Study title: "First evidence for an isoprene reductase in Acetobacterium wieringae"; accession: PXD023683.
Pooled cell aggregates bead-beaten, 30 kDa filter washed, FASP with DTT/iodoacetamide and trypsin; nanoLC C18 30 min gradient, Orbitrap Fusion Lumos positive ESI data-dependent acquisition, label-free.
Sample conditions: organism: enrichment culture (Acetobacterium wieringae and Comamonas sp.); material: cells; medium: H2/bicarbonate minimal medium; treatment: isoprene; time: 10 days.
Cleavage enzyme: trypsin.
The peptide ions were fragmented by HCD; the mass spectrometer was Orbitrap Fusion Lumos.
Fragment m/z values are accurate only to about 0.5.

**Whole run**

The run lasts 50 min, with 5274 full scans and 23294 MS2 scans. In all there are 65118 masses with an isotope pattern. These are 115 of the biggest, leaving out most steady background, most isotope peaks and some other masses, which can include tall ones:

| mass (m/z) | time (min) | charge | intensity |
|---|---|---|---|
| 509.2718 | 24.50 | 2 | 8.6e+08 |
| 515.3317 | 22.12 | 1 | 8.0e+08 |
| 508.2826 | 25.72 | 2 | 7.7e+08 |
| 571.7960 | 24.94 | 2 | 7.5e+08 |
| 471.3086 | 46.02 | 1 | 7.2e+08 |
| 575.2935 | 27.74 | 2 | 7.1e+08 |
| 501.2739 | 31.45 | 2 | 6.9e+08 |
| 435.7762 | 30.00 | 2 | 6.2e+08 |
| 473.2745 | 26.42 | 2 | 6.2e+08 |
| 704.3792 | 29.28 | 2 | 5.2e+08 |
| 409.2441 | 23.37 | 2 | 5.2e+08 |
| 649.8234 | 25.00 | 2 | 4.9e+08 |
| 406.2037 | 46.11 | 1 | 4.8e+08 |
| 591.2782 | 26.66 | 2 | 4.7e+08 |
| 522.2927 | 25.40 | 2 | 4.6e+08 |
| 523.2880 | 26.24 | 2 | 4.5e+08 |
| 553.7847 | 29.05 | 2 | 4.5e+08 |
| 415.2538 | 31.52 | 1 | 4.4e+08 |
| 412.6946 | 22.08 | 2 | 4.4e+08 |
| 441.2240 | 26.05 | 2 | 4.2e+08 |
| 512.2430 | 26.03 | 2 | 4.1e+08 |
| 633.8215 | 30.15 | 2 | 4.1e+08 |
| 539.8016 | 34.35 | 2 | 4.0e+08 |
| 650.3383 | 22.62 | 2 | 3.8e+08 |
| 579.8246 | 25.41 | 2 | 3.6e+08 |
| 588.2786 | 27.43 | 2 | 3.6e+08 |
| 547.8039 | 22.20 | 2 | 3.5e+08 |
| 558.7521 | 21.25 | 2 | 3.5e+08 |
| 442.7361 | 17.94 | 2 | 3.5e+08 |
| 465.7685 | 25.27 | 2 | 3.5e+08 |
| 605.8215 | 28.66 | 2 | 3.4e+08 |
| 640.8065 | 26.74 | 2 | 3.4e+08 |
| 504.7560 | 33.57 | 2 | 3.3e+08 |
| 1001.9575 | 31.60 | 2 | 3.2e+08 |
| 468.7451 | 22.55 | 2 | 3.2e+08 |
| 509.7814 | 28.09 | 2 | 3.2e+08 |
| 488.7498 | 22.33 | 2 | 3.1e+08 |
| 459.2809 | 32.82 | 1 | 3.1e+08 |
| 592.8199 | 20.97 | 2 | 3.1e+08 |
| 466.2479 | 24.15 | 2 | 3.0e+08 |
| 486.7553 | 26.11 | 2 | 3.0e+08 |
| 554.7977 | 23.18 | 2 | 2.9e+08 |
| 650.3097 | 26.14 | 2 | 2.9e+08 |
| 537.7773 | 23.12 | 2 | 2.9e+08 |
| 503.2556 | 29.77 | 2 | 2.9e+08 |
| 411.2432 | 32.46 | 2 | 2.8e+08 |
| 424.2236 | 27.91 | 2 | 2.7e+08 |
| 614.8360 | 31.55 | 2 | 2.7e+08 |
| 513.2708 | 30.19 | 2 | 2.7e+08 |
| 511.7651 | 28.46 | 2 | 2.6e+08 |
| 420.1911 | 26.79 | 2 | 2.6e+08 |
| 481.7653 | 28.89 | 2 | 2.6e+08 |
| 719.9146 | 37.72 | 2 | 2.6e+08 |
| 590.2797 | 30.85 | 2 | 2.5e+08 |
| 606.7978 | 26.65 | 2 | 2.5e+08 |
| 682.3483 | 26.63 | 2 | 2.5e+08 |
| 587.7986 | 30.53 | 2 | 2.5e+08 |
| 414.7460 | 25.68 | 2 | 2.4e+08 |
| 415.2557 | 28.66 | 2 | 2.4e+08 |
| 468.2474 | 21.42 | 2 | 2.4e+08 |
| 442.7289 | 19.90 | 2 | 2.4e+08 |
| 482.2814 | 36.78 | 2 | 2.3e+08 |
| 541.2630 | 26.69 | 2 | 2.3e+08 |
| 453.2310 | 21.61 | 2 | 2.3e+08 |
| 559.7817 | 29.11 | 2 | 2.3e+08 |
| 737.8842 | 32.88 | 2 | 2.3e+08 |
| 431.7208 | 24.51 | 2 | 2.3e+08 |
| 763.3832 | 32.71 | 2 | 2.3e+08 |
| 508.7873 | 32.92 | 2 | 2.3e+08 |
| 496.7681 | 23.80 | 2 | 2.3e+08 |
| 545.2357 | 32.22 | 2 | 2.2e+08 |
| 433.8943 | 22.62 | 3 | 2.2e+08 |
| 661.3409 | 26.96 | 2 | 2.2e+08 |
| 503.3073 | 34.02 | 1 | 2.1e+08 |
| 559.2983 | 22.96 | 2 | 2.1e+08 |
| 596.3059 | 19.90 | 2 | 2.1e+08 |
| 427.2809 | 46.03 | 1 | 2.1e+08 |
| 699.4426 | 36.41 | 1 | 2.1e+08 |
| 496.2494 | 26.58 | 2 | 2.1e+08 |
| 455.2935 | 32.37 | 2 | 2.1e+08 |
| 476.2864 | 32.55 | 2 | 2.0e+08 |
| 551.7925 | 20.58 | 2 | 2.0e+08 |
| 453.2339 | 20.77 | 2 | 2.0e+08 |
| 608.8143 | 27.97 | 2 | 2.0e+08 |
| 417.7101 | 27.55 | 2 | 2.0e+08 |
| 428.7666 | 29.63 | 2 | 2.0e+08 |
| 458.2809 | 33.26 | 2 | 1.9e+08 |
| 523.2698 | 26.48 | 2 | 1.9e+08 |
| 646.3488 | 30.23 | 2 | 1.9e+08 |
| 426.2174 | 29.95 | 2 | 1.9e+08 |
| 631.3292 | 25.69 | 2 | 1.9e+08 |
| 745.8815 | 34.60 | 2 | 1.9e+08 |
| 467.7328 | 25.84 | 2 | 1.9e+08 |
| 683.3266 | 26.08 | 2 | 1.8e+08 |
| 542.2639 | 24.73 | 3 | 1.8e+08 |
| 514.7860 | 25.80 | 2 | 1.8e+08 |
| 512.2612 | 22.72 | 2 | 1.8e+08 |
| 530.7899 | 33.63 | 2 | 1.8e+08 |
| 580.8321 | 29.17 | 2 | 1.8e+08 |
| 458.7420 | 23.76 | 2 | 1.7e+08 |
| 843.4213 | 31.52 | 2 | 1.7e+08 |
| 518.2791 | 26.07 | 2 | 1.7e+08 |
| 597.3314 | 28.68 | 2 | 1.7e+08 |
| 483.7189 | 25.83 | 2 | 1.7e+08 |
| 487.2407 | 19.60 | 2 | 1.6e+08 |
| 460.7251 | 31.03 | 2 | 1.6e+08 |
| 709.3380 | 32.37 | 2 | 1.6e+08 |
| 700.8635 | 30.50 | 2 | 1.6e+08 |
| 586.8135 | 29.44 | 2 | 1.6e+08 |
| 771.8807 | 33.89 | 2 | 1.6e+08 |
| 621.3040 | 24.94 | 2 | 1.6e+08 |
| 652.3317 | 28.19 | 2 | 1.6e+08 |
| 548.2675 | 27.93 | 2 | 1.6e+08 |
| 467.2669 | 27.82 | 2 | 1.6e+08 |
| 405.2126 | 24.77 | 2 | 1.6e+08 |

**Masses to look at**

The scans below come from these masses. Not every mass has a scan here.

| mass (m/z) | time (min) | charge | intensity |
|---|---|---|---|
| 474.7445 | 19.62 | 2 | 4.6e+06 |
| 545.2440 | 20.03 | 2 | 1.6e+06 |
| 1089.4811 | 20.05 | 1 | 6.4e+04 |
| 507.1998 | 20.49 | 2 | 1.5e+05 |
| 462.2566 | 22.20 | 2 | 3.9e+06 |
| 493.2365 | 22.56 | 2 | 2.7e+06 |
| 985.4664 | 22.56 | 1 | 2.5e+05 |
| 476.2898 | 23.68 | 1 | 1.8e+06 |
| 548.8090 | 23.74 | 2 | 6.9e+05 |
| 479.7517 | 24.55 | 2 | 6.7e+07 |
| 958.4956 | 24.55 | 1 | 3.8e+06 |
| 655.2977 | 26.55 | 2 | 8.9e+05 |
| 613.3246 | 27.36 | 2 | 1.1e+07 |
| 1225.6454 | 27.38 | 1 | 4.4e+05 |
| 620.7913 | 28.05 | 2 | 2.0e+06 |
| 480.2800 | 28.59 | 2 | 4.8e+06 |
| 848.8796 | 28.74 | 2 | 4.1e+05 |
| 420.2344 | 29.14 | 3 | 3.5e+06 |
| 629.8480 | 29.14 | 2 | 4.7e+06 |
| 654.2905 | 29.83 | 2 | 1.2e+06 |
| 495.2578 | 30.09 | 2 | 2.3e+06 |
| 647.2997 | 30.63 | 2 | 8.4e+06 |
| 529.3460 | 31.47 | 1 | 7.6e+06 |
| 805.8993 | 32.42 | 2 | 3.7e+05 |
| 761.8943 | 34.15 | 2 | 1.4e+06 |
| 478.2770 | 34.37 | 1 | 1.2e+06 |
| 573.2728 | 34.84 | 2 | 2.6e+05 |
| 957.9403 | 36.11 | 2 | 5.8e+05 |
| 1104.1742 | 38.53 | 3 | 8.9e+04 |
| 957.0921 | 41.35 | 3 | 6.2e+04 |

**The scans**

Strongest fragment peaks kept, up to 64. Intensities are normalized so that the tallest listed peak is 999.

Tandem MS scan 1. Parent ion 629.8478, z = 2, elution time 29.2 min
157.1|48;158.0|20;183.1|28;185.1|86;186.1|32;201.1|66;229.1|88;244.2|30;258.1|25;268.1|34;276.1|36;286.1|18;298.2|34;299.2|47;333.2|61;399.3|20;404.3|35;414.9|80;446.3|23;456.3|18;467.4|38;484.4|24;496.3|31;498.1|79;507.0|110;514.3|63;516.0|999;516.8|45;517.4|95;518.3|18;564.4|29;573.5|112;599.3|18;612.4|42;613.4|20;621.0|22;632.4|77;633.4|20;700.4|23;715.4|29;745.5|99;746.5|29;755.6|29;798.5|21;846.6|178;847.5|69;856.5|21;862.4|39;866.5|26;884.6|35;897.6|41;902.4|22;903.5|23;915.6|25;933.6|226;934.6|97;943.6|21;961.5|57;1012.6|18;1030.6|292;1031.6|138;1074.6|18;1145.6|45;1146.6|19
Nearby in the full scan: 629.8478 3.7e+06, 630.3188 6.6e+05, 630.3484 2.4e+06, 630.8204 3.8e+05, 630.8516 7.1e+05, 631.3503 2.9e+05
Identified fragments: 276.1 is y(2), 404.3 is y(3), 517.4 is y(4), 632.4 is y(5), 745.5 is y(6), 846.6 is y(7), 933.6 is y(8), 467.4 is y(8)^2+, 1030.6 is y(9), 516.0 is y(9)^2+, 1145.6 is y(10), 573.5 is y(10)^2+, 229.1 is b(2), 514.3 is b(5), 258.1 is y(2)-H2O, 915.6 is y(8)-H2O, 1012.6 is y(9)-H2O, 507.0 is y(9)-H2O^2+, 496.3 is b(5)-H2O, 201.1 is a(2), 298.2 is a(3), 621.0 is precursor-H2O^2+, 518.3 is y(4) isotope, 633.4 is y(5) isotope, 746.5 is y(6) isotope, 847.5 is y(7) isotope, 934.6 is y(8) isotope, 1031.6 is y(9) isotope, 1146.6 is y(10) isotope
Match: IDPSTLDLKEK
Confidence: 0.99

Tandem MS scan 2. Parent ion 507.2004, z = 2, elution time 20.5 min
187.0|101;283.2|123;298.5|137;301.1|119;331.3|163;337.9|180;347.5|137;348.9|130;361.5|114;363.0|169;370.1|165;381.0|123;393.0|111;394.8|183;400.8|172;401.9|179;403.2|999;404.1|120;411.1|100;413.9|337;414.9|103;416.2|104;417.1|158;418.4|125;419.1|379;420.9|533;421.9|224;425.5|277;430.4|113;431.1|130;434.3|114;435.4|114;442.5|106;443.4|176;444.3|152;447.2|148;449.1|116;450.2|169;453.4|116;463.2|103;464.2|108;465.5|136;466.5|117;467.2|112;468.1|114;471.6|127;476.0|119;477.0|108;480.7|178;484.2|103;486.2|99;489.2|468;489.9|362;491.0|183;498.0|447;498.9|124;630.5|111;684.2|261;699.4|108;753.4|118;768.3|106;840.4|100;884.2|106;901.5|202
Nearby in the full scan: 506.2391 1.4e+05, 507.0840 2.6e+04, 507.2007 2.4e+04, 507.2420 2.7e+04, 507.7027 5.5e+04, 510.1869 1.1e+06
Identified fragments: -
Match: not identified

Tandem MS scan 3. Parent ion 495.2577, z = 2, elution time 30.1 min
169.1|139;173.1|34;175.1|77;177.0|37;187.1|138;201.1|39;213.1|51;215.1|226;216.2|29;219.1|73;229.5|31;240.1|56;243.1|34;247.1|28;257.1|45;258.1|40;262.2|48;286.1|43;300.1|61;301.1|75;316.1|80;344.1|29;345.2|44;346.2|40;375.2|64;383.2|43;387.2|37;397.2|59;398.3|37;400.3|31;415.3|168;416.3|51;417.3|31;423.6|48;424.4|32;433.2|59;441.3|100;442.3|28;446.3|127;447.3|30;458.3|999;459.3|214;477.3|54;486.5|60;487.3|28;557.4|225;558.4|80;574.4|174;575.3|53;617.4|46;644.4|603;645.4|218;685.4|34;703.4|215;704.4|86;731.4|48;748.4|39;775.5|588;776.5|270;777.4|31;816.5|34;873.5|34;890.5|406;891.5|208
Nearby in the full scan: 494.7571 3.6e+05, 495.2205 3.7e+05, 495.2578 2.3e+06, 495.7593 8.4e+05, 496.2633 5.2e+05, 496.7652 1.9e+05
Identified fragments: 175.1 is y(1), 458.3 is y(4), 557.4 is y(5), 644.4 is y(6), 775.5 is y(7), 890.5 is y(8), 215.1 is b(2), 346.2 is b(3), 433.2 is b(4), 441.3 is y(4)-NH3, 873.5 is y(8)-NH3, 415.3 is b(4)-H2O, 187.1 is a(2), 416.3 is b(4)-H2O isotope, 442.3 is y(4)-NH3 isotope, 459.3 is y(4) isotope, 558.4 is y(5) isotope, 645.4 is y(6) isotope, 776.5 is y(7) isotope, 891.5 is y(8) isotope
Match: VDMSVPSVR
Confidence: 0.99

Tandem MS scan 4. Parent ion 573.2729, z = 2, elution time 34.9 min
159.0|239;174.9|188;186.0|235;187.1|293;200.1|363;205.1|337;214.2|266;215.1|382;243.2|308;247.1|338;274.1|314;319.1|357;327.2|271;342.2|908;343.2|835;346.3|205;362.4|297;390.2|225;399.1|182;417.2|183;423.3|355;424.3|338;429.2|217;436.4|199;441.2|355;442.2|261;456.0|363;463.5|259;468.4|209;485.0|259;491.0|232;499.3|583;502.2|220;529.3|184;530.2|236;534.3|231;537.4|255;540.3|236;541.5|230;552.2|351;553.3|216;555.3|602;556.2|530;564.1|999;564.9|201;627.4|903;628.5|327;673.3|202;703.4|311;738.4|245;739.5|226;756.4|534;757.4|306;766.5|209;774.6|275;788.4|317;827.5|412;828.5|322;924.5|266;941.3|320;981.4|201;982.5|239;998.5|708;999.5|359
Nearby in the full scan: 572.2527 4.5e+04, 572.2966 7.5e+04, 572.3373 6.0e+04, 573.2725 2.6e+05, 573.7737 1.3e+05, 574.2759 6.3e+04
Identified fragments: 342.2 is y(2), 441.2 is y(3), 540.3 is y(4), 627.4 is y(5), 756.4 is y(6), 827.5 is y(7), 998.5 is y(9), 319.1 is b(3), 390.2 is b(4), 423.3 is y(3)-H2O, 502.2 is b(5)-NH3, 187.1 is b(2)-H2O or y(1)-H2O, 205.1 is y(1) or b(2), 924.5 is b(9)-NH3 or y(8)-NH3, 941.3 is y(8) or b(9), 564.1 is precursor-H2O^2+, 159.0 is imm(W), 628.5 is y(5) isotope, 757.4 is y(6) isotope, 999.5 is y(9) isotope
Match: FGNAESVVHW
Confidence: 0.99

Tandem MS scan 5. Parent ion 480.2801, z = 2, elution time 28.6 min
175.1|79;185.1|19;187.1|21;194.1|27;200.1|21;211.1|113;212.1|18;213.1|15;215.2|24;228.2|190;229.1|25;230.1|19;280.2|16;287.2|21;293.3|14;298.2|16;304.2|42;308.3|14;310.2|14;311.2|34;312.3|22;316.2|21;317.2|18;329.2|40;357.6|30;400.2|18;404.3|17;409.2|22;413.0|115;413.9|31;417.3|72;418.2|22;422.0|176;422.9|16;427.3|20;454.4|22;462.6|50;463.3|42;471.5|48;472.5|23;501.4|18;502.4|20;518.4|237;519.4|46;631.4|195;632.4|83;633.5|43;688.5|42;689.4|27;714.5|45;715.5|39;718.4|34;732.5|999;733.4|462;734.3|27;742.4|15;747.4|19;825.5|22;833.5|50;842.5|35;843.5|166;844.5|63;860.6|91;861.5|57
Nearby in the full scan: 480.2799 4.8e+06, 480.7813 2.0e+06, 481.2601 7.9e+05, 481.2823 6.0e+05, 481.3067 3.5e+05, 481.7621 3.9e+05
Identified fragments: 175.1 is y(1), 304.2 is y(2), 417.3 is y(3), 518.4 is y(4), 631.4 is y(5), 316.2 is y(5)^2+, 732.5 is y(6), 860.6 is y(7), 228.2 is b(2), 329.2 is b(3), 287.2 is y(2)-NH3, 714.5 is y(6)-H2O, 842.5 is y(7)-H2O, 843.5 is y(7)-NH3, 422.0 is y(7)-H2O^2+, 211.1 is b(2)-NH3, 311.2 is b(3)-H2O, 200.1 is a(2), 418.2 is y(3) isotope, 519.4 is y(4) isotope, 632.4 is y(5) isotope, 733.4 is y(6) isotope, 844.5 is y(7)-NH3 isotope, 861.5 is y(7) isotope
Match: VQTLTIER
Confidence: 0.99

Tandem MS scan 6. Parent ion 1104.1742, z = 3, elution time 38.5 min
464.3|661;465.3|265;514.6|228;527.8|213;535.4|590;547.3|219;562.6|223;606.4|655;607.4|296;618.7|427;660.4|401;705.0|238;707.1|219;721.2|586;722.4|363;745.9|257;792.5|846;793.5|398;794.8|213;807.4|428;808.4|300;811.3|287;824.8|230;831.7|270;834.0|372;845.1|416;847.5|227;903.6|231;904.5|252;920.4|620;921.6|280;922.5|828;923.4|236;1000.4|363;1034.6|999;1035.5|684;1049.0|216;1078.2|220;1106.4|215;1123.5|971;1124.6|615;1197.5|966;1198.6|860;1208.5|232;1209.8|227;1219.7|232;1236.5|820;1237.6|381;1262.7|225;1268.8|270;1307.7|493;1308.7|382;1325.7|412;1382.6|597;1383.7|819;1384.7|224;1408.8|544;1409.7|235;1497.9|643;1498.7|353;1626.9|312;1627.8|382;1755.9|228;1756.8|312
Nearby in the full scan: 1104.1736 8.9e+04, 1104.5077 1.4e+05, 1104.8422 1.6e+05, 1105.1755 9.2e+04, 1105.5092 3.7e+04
Identified fragments: 464.3 is y(4), 535.4 is y(5), 606.4 is y(6), 792.5 is y(8), 920.4 is y(9), 1034.6 is y(10), 1197.5 is y(11), 1268.8 is y(12), 1325.7 is y(13), 1497.9 is y(15), 1626.9 is y(16), 1755.9 is y(17), 547.3 is b(5), 660.4 is b(6), 807.4 is b(7), 922.5 is b(8), 1123.5 is b(10), 562.6 is b(10)^2+, 1236.5 is b(11), 1307.7 is b(12), 1408.8 is b(13), 705.0 is b(13)^2+, 903.6 is y(9)-NH3, 904.5 is b(8)-H2O, 1208.5 is a(11), 1382.6 is y(14) or y(26)^2+, 465.3 is y(4) isotope, 607.4 is y(6) isotope, 793.5 is y(8) isotope, 921.6 is y(9) isotope, 923.4 is b(8) isotope, 1035.5 is y(10) isotope, 1124.6 is b(10) isotope, 1198.6 is y(11) isotope, 1237.6 is b(11) isotope, 1308.7 is b(12) isotope, 1409.7 is b(13) isotope, 1498.7 is y(15) isotope, 1627.8 is y(16) isotope
Match: KSDESLFDSNIATFEEDGGAYNQADAAGFIK
Confidence: 0.99

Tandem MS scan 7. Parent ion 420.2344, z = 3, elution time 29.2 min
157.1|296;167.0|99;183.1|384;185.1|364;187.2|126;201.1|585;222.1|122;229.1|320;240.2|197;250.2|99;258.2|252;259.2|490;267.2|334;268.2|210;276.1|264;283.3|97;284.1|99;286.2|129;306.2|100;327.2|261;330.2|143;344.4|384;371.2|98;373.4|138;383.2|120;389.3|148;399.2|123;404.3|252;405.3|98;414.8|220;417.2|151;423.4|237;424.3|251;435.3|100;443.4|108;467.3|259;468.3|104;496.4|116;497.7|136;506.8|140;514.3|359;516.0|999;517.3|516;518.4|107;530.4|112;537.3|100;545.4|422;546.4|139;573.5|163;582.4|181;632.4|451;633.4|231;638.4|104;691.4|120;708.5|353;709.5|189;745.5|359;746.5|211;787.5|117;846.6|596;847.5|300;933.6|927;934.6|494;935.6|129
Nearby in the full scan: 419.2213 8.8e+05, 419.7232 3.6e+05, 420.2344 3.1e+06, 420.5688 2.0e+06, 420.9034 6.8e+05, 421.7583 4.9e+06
The same neutral mass as scan 1, at another charge and at about the same time. The peaks in common include scan 1's y(4), y(5), y(6), y(7), y(8), y(8)^2+, y(9)^2+ and y(10)^2+.
Identified fragments: 276.1 is y(2), 404.3 is y(3), 517.3 is y(4), 632.4 is y(5), 745.5 is y(6), 373.4 is y(6)^2+, 846.6 is y(7), 933.6 is y(8), 467.3 is y(8)^2+, 516.0 is y(9)^2+, 344.4 is y(9)^3+, 573.5 is y(10)^2+, 229.1 is b(2), 514.3 is b(5), 201.1 is a(2), 405.3 is y(3) isotope, 518.4 is y(4) isotope, 633.4 is y(5) isotope, 746.5 is y(6) isotope, 847.5 is y(7) isotope, 934.6 is y(8) isotope
Match: IDPSTLDLKEK
Confidence: 0.99

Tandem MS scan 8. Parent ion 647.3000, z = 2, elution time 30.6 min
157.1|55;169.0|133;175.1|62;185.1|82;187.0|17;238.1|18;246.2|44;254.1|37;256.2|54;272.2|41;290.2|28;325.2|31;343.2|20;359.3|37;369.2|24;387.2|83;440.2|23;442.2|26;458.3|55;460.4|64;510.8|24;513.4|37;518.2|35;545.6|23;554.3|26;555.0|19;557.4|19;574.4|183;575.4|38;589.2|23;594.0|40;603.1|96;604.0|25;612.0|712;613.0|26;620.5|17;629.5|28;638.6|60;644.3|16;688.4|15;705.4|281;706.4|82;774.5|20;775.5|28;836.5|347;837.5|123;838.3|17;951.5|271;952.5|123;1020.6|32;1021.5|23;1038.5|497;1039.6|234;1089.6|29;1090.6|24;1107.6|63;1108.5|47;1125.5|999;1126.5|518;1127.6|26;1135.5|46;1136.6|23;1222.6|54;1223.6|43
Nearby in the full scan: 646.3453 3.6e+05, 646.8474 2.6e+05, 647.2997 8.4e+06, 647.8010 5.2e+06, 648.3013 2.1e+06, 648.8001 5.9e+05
Identified fragments: 175.1 is y(1), 246.2 is y(2), 359.3 is y(3), 460.4 is y(4), 574.4 is y(5), 705.4 is y(6), 836.5 is y(7), 951.5 is y(8), 1038.5 is y(9), 1125.5 is y(10), 1222.6 is y(11), 612.0 is y(11)^2+, 169.0 is b(2), 256.2 is b(3), 343.2 is b(4), 458.3 is b(5), 589.2 is b(6), 157.1 is y(1)-H2O, 442.2 is y(4)-H2O, 688.4 is y(6)-NH3, 1107.6 is y(10)-H2O, 603.1 is y(11)-H2O^2+, 238.1 is b(3)-H2O, 325.2 is b(4)-H2O, 440.2 is b(5)-H2O, 575.4 is y(5) isotope, 706.4 is y(6) isotope, 837.5 is y(7) isotope, 952.5 is y(8) isotope, 1039.6 is y(9) isotope, 1126.5 is y(10) isotope, 1223.6 is y(11) isotope
Match: APSSDMMNTLAR
Confidence: 0.99

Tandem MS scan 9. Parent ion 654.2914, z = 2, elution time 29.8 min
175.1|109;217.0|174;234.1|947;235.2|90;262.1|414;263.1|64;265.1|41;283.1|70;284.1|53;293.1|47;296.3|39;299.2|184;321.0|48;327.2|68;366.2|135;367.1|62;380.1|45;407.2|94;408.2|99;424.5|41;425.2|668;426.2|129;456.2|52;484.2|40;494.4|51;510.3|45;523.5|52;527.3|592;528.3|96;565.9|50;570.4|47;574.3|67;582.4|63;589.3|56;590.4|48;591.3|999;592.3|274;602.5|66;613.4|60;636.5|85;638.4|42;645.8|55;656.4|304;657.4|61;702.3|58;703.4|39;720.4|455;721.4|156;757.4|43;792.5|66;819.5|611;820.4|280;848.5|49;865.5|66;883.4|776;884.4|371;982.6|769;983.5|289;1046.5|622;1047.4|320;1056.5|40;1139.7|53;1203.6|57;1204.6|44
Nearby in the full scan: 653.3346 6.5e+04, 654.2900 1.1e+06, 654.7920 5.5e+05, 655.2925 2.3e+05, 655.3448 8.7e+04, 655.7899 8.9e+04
Identified fragments: 175.1 is y(1), 494.4 is y(4), 591.3 is y(5), 296.3 is y(5)^2+, 720.4 is y(6), 883.4 is y(7), 1046.5 is y(8), 262.1 is b(2), 425.2 is b(3), 574.3 is y(5)-NH3, 702.3 is y(6)-H2O, 865.5 is y(7)-H2O, 407.2 is b(3)-H2O, 408.2 is b(3)-NH3, 234.1 is a(2), 426.2 is b(3) isotope, 592.3 is y(5) isotope, 721.4 is y(6) isotope, 884.4 is y(7) isotope, 1047.4 is y(8) isotope
Match: NFYYEPAM[Oxidation]TR
Confidence: 0.99

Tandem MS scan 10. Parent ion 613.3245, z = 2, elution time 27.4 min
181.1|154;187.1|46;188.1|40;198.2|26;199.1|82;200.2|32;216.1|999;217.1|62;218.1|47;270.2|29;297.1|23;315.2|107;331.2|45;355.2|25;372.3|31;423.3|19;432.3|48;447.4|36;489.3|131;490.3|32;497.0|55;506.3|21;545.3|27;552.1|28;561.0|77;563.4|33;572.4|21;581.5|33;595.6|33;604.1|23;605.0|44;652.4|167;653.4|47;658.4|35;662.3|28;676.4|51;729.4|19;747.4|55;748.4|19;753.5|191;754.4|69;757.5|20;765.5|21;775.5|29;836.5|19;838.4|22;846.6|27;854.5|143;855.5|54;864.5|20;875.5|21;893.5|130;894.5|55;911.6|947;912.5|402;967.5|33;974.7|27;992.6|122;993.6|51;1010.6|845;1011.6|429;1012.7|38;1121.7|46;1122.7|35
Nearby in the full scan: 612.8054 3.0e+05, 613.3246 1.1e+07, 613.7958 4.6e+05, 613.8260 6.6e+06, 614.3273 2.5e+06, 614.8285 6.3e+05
Identified fragments: 331.2 is y(3), 432.3 is y(4), 489.3 is y(5), 652.4 is y(6), 753.5 is y(7), 854.5 is y(8), 911.6 is y(9), 1010.6 is y(10), 216.1 is b(2), 315.2 is b(3), 372.3 is b(4), 836.5 is y(8)-H2O, 893.5 is y(9)-H2O, 992.6 is y(10)-H2O, 1121.7 is y(11)-NH3, 198.2 is b(2)-H2O, 199.1 is b(2)-NH3, 297.1 is b(3)-H2O, 355.2 is b(4)-NH3, 490.3 is y(5) isotope, 653.4 is y(6) isotope, 754.4 is y(7) isotope, 855.5 is y(8) isotope, 912.5 is y(9) isotope, 1011.6 is y(10) isotope, 1122.7 is y(11)-NH3 isotope
Match: SQVGTTYGTLAK
Confidence: 0.99

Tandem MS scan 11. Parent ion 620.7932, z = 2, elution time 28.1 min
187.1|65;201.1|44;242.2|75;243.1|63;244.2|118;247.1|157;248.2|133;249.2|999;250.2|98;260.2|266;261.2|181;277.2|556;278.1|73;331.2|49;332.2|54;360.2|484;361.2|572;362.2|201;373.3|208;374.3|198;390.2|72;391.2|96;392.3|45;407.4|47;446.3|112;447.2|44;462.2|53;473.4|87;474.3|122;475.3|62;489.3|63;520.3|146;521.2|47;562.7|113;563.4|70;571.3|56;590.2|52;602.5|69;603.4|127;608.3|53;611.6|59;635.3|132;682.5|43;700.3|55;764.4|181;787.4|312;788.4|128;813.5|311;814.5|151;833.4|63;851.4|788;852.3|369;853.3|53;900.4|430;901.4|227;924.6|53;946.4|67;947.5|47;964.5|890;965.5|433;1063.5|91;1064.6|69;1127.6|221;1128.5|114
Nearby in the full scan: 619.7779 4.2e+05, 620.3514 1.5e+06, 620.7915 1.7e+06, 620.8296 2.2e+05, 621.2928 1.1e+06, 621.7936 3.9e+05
Identified fragments: 244.2 is y(2), 391.2 is y(3), 520.3 is y(4), 635.3 is y(5), 764.4 is y(6), 851.4 is y(7), 964.5 is y(8), 1127.6 is y(9), 277.2 is b(2), 390.2 is b(3), 833.4 is y(7)-H2O, 946.4 is y(8)-H2O, 249.2 is a(2), 521.2 is y(4) isotope, 852.3 is y(7) isotope, 965.5 is y(8) isotope, 1128.5 is y(9) isotope
Match: IYLSEDEM[Oxidation]PK
Confidence: 0.98

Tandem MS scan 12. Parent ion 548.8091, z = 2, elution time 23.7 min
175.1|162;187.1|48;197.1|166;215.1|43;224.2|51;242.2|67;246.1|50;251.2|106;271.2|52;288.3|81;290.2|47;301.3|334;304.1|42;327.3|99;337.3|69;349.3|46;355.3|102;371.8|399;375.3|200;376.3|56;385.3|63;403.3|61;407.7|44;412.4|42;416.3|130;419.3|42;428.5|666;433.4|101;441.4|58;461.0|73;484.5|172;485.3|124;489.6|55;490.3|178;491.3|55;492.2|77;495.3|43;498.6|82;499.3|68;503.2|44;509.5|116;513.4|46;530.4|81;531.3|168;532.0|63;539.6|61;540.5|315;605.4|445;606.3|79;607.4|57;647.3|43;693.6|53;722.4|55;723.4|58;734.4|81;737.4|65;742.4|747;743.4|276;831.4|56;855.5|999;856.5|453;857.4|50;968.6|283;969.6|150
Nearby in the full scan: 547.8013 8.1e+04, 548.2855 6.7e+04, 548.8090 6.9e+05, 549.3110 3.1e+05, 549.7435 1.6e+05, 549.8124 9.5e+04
Identified fragments: 175.1 is y(1), 288.3 is y(2), 375.3 is y(3), 490.3 is y(4), 605.4 is y(5), 742.4 is y(6), 371.8 is y(6)^2+, 855.5 is y(7), 428.5 is y(7)^2+, 968.6 is y(8), 242.2 is b(2), 355.3 is b(3), 492.2 is b(4), 607.4 is b(5), 722.4 is b(6), 271.2 is y(2)-NH3, 224.2 is b(2)-H2O, 337.3 is b(3)-H2O, 327.3 is a(3), 376.3 is y(3) isotope, 491.3 is y(4) isotope, 606.3 is y(5) isotope, 743.4 is y(6) isotope, 856.5 is y(7) isotope, 969.6 is y(8) isotope
Match: KILHDDSLR
Confidence: 0.99

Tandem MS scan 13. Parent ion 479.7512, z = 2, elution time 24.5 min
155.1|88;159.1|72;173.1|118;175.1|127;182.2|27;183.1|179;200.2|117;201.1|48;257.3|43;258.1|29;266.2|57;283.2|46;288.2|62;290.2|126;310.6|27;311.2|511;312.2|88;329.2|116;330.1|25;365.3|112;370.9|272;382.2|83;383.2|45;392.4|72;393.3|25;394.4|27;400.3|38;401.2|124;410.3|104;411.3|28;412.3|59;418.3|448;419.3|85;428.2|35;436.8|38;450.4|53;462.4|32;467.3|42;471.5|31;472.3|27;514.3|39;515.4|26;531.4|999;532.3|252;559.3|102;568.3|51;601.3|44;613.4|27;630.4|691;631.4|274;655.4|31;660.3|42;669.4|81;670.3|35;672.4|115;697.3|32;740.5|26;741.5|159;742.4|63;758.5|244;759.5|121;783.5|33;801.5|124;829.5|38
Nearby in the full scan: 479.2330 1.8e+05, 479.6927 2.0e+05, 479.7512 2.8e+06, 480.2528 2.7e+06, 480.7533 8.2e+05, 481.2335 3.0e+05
Identified fragments: 175.1 is y(1), 290.2 is y(2), 418.3 is y(3), 531.4 is y(4), 266.2 is y(4)^2+, 630.4 is y(5), 758.5 is y(6), 829.5 is y(7), 329.2 is b(3), 428.2 is b(4), 669.4 is b(6), 401.2 is y(3)-NH3, 514.3 is y(4)-NH3, 613.4 is y(5)-NH3, 740.5 is y(6)-H2O, 741.5 is y(6)-NH3, 370.9 is y(6)-H2O^2+, 183.1 is b(2)-H2O, 311.2 is b(3)-H2O, 410.3 is b(4)-H2O, 173.1 is a(2), 419.3 is y(3) isotope, 532.3 is y(4) isotope, 631.4 is y(5) isotope, 670.3 is b(6) isotope, 742.4 is y(6)-NH3 isotope, 759.5 is y(6) isotope
Match: EAQVLQDR
Confidence: 0.99

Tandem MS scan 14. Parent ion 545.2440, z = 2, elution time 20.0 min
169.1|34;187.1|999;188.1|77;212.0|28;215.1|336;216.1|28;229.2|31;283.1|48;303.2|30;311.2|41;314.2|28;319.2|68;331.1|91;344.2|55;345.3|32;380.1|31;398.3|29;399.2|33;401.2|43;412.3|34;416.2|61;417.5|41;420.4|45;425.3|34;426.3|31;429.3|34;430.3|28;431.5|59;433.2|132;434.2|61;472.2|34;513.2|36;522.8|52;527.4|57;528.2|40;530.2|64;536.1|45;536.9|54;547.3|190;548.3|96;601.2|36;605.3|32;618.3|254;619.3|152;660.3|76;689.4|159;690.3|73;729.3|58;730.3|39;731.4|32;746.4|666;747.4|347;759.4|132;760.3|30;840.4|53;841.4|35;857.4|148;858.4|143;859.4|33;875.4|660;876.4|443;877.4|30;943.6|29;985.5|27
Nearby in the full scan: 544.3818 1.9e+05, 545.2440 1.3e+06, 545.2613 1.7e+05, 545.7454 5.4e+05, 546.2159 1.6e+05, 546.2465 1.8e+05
Identified fragments: 319.2 is y(3), 433.2 is y(4), 547.3 is y(5), 618.3 is y(6), 689.4 is y(7), 746.4 is y(8), 875.4 is y(9), 215.1 is b(2), 344.2 is b(3), 401.2 is b(4), 472.2 is b(5), 416.2 is y(4)-NH3, 530.2 is y(5)-NH3, 601.2 is y(6)-NH3, 729.3 is y(8)-NH3, 857.4 is y(9)-H2O, 187.1 is a(2), 690.3 is y(7) isotope, 747.4 is y(8) isotope, 876.4 is y(9) isotope
Match: DVEGAANNGDK
Confidence: 0.99

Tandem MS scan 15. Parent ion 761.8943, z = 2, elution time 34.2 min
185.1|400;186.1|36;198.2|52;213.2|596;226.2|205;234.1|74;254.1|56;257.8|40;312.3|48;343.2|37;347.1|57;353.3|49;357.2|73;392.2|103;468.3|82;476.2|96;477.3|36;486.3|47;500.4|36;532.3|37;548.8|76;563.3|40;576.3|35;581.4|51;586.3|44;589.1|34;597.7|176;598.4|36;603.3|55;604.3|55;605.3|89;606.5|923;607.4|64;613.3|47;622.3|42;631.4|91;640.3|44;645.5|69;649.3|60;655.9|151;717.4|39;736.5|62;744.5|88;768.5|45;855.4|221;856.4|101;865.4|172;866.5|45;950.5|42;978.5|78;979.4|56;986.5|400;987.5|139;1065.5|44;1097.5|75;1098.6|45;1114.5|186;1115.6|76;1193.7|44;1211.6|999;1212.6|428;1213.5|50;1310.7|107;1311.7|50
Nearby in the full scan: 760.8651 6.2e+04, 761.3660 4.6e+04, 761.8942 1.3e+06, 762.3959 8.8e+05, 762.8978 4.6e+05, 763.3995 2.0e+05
Identified fragments: 234.1 is y(2), 347.1 is y(3), 476.2 is y(4), 605.3 is y(5), 768.5 is y(6), 855.4 is y(7), 986.5 is y(8), 1114.5 is y(9), 1211.6 is y(10), 606.5 is y(10)^2+, 1310.7 is y(11), 655.9 is y(11)^2+, 213.2 is b(2), 312.3 is b(3), 1097.5 is y(9)-NH3, 1193.7 is y(10)-H2O, 392.2 is b(4)-NH3, 185.1 is a(2), 477.3 is y(4) isotope, 856.4 is y(7) isotope, 987.5 is y(8) isotope, 1098.6 is y(9)-NH3 isotope, 1115.6 is y(9) isotope, 1212.6 is y(10) isotope, 1311.7 is y(11) isotope
Match: VIVPQMSYEEISK
Confidence: 0.99

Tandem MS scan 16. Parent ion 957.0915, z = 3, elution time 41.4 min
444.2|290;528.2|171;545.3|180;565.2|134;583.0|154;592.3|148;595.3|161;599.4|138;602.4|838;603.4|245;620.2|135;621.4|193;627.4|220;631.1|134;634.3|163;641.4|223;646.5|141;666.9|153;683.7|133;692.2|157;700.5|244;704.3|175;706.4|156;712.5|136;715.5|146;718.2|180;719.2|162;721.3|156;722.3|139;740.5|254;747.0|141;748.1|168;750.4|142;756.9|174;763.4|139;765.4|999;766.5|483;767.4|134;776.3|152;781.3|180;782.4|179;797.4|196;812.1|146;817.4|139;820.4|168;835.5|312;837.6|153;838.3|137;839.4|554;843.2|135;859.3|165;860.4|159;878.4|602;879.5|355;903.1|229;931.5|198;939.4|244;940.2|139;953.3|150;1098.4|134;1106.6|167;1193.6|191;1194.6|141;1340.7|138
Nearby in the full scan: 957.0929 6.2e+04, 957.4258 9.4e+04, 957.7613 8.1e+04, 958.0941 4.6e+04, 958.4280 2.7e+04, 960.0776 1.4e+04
Identified fragments: 444.2 is y(4), 545.3 is y(5), 602.4 is y(6), 765.4 is y(7), 878.4 is y(8), 1106.6 is y(10), 1193.6 is y(11), 1340.7 is y(12), 595.3 is b(6), 781.3 is b(7), 838.3 is b(8), 528.2 is y(5)-NH3, 641.4 is b(13)-H2O^2+, 603.4 is y(6) isotope, 766.5 is y(7) isotope, 879.5 is y(8) isotope, 1194.6 is y(11) isotope
Match: TSM[Oxidation]SDGWGGSM[Oxidation]IGTEFSDILYGTPTAR
Confidence: 0.90

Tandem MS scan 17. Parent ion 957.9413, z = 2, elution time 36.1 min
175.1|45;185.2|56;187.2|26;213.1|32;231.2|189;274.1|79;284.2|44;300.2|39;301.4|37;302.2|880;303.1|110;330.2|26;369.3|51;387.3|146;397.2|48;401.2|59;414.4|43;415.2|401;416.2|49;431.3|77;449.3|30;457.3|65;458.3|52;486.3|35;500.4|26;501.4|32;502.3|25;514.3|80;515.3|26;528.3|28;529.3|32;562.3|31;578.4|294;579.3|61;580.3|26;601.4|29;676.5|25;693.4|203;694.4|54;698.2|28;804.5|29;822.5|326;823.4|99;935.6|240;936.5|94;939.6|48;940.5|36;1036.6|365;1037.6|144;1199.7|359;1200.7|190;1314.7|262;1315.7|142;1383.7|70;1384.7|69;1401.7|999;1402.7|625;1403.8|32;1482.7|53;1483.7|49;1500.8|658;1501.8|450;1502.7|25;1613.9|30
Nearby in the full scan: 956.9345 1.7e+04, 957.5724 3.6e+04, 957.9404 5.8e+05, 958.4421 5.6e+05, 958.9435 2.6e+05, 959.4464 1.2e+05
Identified fragments: 175.1 is y(1), 431.3 is y(3), 578.4 is y(4), 693.4 is y(5), 822.5 is y(6), 935.6 is y(7), 1036.6 is y(8), 1199.7 is y(9), 1314.7 is y(10), 1401.7 is y(11), 1500.8 is y(12), 1613.9 is y(13), 231.2 is b(2), 302.2 is b(3), 415.2 is b(4), 514.3 is b(5), 601.4 is b(6), 676.5 is y(5)-NH3, 804.5 is y(6)-H2O, 1383.7 is y(11)-H2O, 1482.7 is y(12)-H2O, 213.1 is b(2)-H2O, 284.2 is b(3)-H2O, 397.2 is b(4)-H2O, 698.2 is b(7)-H2O, 274.1 is a(3), 387.3 is a(4), 486.3 is a(5), 416.2 is b(4) isotope, 515.3 is b(5) isotope, 579.3 is y(4) isotope, 694.4 is y(5) isotope, 823.4 is y(6) isotope, 936.5 is y(7) isotope, 1037.6 is y(8) isotope, 1200.7 is y(9) isotope, 1315.7 is y(10) isotope, 1402.7 is y(11) isotope, 1501.8 is y(12) isotope
Match: DDAIVSDYTIEDFQQR
Confidence: 0.99

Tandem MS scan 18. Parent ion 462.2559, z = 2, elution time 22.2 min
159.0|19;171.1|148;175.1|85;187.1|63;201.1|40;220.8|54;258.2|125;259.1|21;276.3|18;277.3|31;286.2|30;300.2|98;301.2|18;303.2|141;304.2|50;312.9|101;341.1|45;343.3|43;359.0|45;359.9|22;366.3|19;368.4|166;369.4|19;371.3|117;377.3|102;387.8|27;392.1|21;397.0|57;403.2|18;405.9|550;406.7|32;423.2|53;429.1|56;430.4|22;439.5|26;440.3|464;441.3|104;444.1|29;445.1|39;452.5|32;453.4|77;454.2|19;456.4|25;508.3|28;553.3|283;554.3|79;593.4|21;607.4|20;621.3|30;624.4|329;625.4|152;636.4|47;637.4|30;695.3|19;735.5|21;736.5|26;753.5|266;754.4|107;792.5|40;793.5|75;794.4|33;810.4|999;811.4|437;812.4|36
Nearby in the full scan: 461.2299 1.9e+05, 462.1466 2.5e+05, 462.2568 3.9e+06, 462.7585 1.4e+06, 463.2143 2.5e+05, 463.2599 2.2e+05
Identified fragments: 175.1 is y(1), 303.2 is y(2), 440.3 is y(3), 553.3 is y(4), 624.4 is y(5), 312.9 is y(5)^2+, 753.5 is y(6), 377.3 is y(6)^2+, 810.4 is y(7), 405.9 is y(7)^2+, 171.1 is b(2), 300.2 is b(3), 371.3 is b(4), 621.3 is b(6), 286.2 is y(2)-NH3, 423.2 is y(3)-NH3, 607.4 is y(5)-NH3, 735.5 is y(6)-H2O, 736.5 is y(6)-NH3, 368.4 is y(6)-H2O^2+, 792.5 is y(7)-H2O, 793.5 is y(7)-NH3, 593.4 is a(6), 441.3 is y(3) isotope, 554.3 is y(4) isotope, 625.4 is y(5) isotope, 754.4 is y(6) isotope, 794.4 is y(7)-NH3 isotope, 811.4 is y(7) isotope
Match: IGEAIHQR
Confidence: 0.99

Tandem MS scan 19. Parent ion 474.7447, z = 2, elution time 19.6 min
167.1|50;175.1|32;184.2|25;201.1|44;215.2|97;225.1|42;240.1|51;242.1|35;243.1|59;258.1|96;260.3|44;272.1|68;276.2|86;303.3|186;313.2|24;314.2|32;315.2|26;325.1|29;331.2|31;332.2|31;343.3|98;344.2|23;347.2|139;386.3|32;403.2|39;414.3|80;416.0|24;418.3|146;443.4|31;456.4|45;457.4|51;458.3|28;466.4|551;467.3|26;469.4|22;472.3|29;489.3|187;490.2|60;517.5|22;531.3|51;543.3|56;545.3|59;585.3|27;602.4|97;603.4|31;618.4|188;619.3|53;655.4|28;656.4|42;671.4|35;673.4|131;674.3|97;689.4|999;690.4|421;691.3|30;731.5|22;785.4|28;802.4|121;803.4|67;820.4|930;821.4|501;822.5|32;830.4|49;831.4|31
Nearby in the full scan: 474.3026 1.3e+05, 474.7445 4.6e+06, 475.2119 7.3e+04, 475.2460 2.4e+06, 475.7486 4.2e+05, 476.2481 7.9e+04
Identified fragments: 276.2 is y(2), 347.2 is y(3), 418.3 is y(4), 489.3 is y(5), 618.4 is y(6), 689.4 is y(7), 820.4 is y(8), 260.3 is b(2), 331.2 is b(3), 531.3 is b(5), 602.4 is b(6), 673.4 is b(7), 802.4 is b(8), 258.1 is y(2)-H2O, 472.3 is y(5)-NH3, 671.4 is y(7)-H2O, 242.1 is b(2)-H2O, 243.1 is b(2)-NH3, 313.2 is b(3)-H2O, 314.2 is b(3)-NH3, 585.3 is b(6)-NH3, 655.4 is b(7)-H2O, 656.4 is b(7)-NH3, 785.4 is b(8)-NH3, 303.3 is a(3), 490.2 is y(5) isotope, 603.4 is b(6) isotope, 619.3 is y(6) isotope, 690.4 is y(7) isotope, 821.4 is y(8) isotope
Match: KMAEAAAEK
Confidence: 0.99

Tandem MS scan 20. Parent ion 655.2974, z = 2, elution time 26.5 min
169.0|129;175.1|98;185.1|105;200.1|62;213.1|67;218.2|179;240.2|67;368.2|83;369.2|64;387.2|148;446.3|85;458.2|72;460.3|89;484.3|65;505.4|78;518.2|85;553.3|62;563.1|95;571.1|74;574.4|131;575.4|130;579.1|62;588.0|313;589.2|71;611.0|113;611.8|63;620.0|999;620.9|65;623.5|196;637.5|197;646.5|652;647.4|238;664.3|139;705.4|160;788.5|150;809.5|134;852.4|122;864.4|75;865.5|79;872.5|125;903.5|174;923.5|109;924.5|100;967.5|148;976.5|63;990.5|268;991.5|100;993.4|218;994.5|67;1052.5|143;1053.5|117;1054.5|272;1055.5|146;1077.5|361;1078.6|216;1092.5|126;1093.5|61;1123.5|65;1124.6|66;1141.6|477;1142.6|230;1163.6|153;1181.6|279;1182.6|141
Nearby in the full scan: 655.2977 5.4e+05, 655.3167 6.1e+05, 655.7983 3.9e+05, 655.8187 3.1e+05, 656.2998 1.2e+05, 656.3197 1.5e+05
Compared with scan 8, the neutral mass is about 15.99 Da heavier. Shared peaks include scan 8's b(2), b(5), y(1), y(4), y(5) and y(6). Shifted by that mass, divided by the ion's charge: that scan's y(7) to 852.4, y(8) to 967.5, y(9) to 1054.5, y(10) to 1141.6, y(11)^2+ to 620.0.
Identified fragments: 175.1 is y(1), 460.3 is y(4), 574.4 is y(5), 705.4 is y(6), 852.4 is y(7), 967.5 is y(8), 484.3 is y(8)^2+, 1054.5 is y(9), 1141.6 is y(10), 620.0 is y(11)^2+, 169.0 is b(2), 458.2 is b(5), 1123.5 is y(10)-H2O, 1124.6 is y(10)-NH3, 646.5 is precursor-H2O^2+, 1055.5 is y(9) isotope, 1142.6 is y(10) isotope
Match: APSSDM[Oxidation]MNTLAR
Confidence: 0.85
Alternative assignments: APSSDMM[Oxidation]NTLAR [0.15]
Positional isomers that this scan does not fully resolve.

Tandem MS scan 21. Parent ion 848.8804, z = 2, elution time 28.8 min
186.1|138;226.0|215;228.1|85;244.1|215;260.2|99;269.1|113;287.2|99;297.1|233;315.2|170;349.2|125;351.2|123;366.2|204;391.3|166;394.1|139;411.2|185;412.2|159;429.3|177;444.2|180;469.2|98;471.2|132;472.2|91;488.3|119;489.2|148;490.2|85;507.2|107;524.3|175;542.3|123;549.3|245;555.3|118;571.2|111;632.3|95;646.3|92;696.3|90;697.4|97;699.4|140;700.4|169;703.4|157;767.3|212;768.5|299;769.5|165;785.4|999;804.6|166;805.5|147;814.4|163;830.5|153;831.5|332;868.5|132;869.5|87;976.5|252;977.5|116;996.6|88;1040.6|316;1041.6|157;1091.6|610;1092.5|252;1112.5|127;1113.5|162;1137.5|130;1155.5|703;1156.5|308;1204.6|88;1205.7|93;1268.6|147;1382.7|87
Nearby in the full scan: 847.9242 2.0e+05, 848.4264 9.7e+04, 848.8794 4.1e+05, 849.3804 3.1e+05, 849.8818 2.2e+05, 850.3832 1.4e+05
Identified fragments: 260.2 is y(2), 391.3 is y(3), 549.3 is y(5), 767.3 is y(7), 868.5 is y(8), 1040.6 is y(10), 1155.5 is y(11), 1268.6 is y(12), 1382.7 is y(13), 244.1 is b(2), 315.2 is b(3), 429.3 is b(4), 542.3 is b(5), 1137.5 is y(11)-H2O, 226.0 is b(2)-H2O, 297.1 is b(3)-H2O, 411.2 is b(4)-H2O, 524.3 is b(5)-H2O, 697.4 is b(7)-NH3, 287.2 is a(3), 696.3 is b(7)-H2O or y(6), 869.5 is y(8) isotope, 1041.6 is y(10) isotope, 1156.5 is y(11) isotope
Match: ENANIDGDTAM[Oxidation]GTMLK
Confidence: 0.95

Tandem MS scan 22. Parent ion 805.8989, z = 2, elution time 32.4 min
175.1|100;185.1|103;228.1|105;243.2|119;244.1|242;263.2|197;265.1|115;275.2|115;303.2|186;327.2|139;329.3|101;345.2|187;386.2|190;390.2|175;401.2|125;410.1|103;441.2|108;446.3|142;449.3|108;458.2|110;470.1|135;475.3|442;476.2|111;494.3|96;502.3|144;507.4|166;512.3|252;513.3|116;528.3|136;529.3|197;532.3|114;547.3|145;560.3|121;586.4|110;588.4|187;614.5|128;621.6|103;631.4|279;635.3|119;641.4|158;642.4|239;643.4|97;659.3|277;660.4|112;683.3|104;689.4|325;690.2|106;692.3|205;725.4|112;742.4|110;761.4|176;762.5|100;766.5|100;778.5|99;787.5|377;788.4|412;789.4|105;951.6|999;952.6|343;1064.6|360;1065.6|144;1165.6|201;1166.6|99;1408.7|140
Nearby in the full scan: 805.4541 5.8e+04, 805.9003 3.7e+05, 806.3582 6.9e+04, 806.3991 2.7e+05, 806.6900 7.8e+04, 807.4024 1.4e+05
Identified fragments: 275.2 is y(2), 475.3 is y(4), 588.4 is y(5), 689.4 is y(6), 951.6 is y(8), 1064.6 is y(9), 1165.6 is y(10), 1408.7 is y(12), 446.3 is b(4), 547.3 is b(5), 660.4 is b(6), 458.2 is y(4)-NH3, 185.1 is b(2)-H2O, 529.3 is b(5)-H2O, 642.4 is b(6)-H2O, 175.1 is a(2), 476.2 is y(4) isotope, 690.2 is y(6) isotope, 952.6 is y(8) isotope, 1065.6 is y(9) isotope, 1166.6 is y(10) isotope
Match: TTNETIFN[Deamidated]TIAEQK
Confidence: 0.98

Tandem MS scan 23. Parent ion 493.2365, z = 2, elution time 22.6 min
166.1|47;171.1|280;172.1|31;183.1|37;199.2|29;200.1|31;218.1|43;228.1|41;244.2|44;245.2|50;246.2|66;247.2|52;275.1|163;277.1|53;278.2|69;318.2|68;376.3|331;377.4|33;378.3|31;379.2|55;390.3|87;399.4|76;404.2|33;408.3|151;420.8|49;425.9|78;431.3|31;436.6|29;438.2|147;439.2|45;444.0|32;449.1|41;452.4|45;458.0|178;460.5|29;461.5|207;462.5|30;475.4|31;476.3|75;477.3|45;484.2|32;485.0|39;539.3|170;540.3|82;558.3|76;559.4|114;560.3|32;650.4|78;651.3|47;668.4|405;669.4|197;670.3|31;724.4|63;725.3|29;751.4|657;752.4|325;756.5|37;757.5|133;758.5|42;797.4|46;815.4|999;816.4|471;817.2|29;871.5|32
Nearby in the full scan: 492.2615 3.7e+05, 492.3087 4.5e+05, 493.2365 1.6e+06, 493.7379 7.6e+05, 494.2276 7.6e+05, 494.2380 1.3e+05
Identified fragments: 218.1 is y(2), 275.1 is y(3), 438.2 is y(4), 539.3 is y(5), 668.4 is y(6), 815.4 is y(7), 408.3 is y(7)^2+, 458.0 is y(8)^2+, 171.1 is b(2), 318.2 is b(3), 200.1 is y(2)-H2O, 650.4 is y(6)-H2O, 797.4 is y(7)-H2O, 439.2 is y(4) isotope, 540.3 is y(5) isotope, 669.4 is y(6) isotope, 816.4 is y(7) isotope
Match: AVM[Oxidation]ETYGAK
Confidence: 0.99

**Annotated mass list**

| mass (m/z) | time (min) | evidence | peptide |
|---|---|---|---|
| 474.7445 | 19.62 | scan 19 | KMAEAAAEK |
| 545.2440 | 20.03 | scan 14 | DVEGAANNGDK |
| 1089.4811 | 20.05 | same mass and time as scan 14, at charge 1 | DVEGAANNGDK |
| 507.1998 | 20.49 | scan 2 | unknown |
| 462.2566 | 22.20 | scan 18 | IGEAIHQR |
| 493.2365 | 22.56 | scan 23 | AVM[Oxidation]ETYGAK |
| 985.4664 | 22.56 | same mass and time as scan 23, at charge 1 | AVM[Oxidation]ETYGAK |
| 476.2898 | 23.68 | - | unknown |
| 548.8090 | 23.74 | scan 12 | KILHDDSLR |
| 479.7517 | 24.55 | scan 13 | EAQVLQDR |
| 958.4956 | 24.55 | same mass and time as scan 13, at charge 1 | EAQVLQDR |
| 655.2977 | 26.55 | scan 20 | APSSDM[Oxidation]MNTLAR (site uncertain) |
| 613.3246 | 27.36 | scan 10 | SQVGTTYGTLAK |
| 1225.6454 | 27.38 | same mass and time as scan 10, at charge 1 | SQVGTTYGTLAK |
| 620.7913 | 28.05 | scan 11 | IYLSEDEM[Oxidation]PK |
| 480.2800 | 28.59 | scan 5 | VQTLTIER |
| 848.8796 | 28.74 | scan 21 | ENANIDGDTAM[Oxidation]GTMLK |
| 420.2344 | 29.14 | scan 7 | IDPSTLDLKEK |
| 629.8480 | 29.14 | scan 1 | IDPSTLDLKEK |
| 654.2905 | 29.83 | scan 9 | NFYYEPAM[Oxidation]TR |
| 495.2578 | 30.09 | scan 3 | VDMSVPSVR |
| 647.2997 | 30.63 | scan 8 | APSSDMMNTLAR |
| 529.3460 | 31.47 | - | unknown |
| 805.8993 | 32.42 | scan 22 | TTNETIFN[Deamidated]TIAEQK |
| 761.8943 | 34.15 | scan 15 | VIVPQMSYEEISK |
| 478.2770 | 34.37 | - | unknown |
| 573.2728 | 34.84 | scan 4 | FGNAESVVHW |
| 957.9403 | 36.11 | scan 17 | DDAIVSDYTIEDFQQR |
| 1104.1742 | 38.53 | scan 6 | KSDESLFDSNIATFEEDGGAYNQADAAGFIK |
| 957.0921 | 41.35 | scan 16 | TSM[Oxidation]SDGWGGSM[Oxidation]IGTEFSDILYGTPTAR |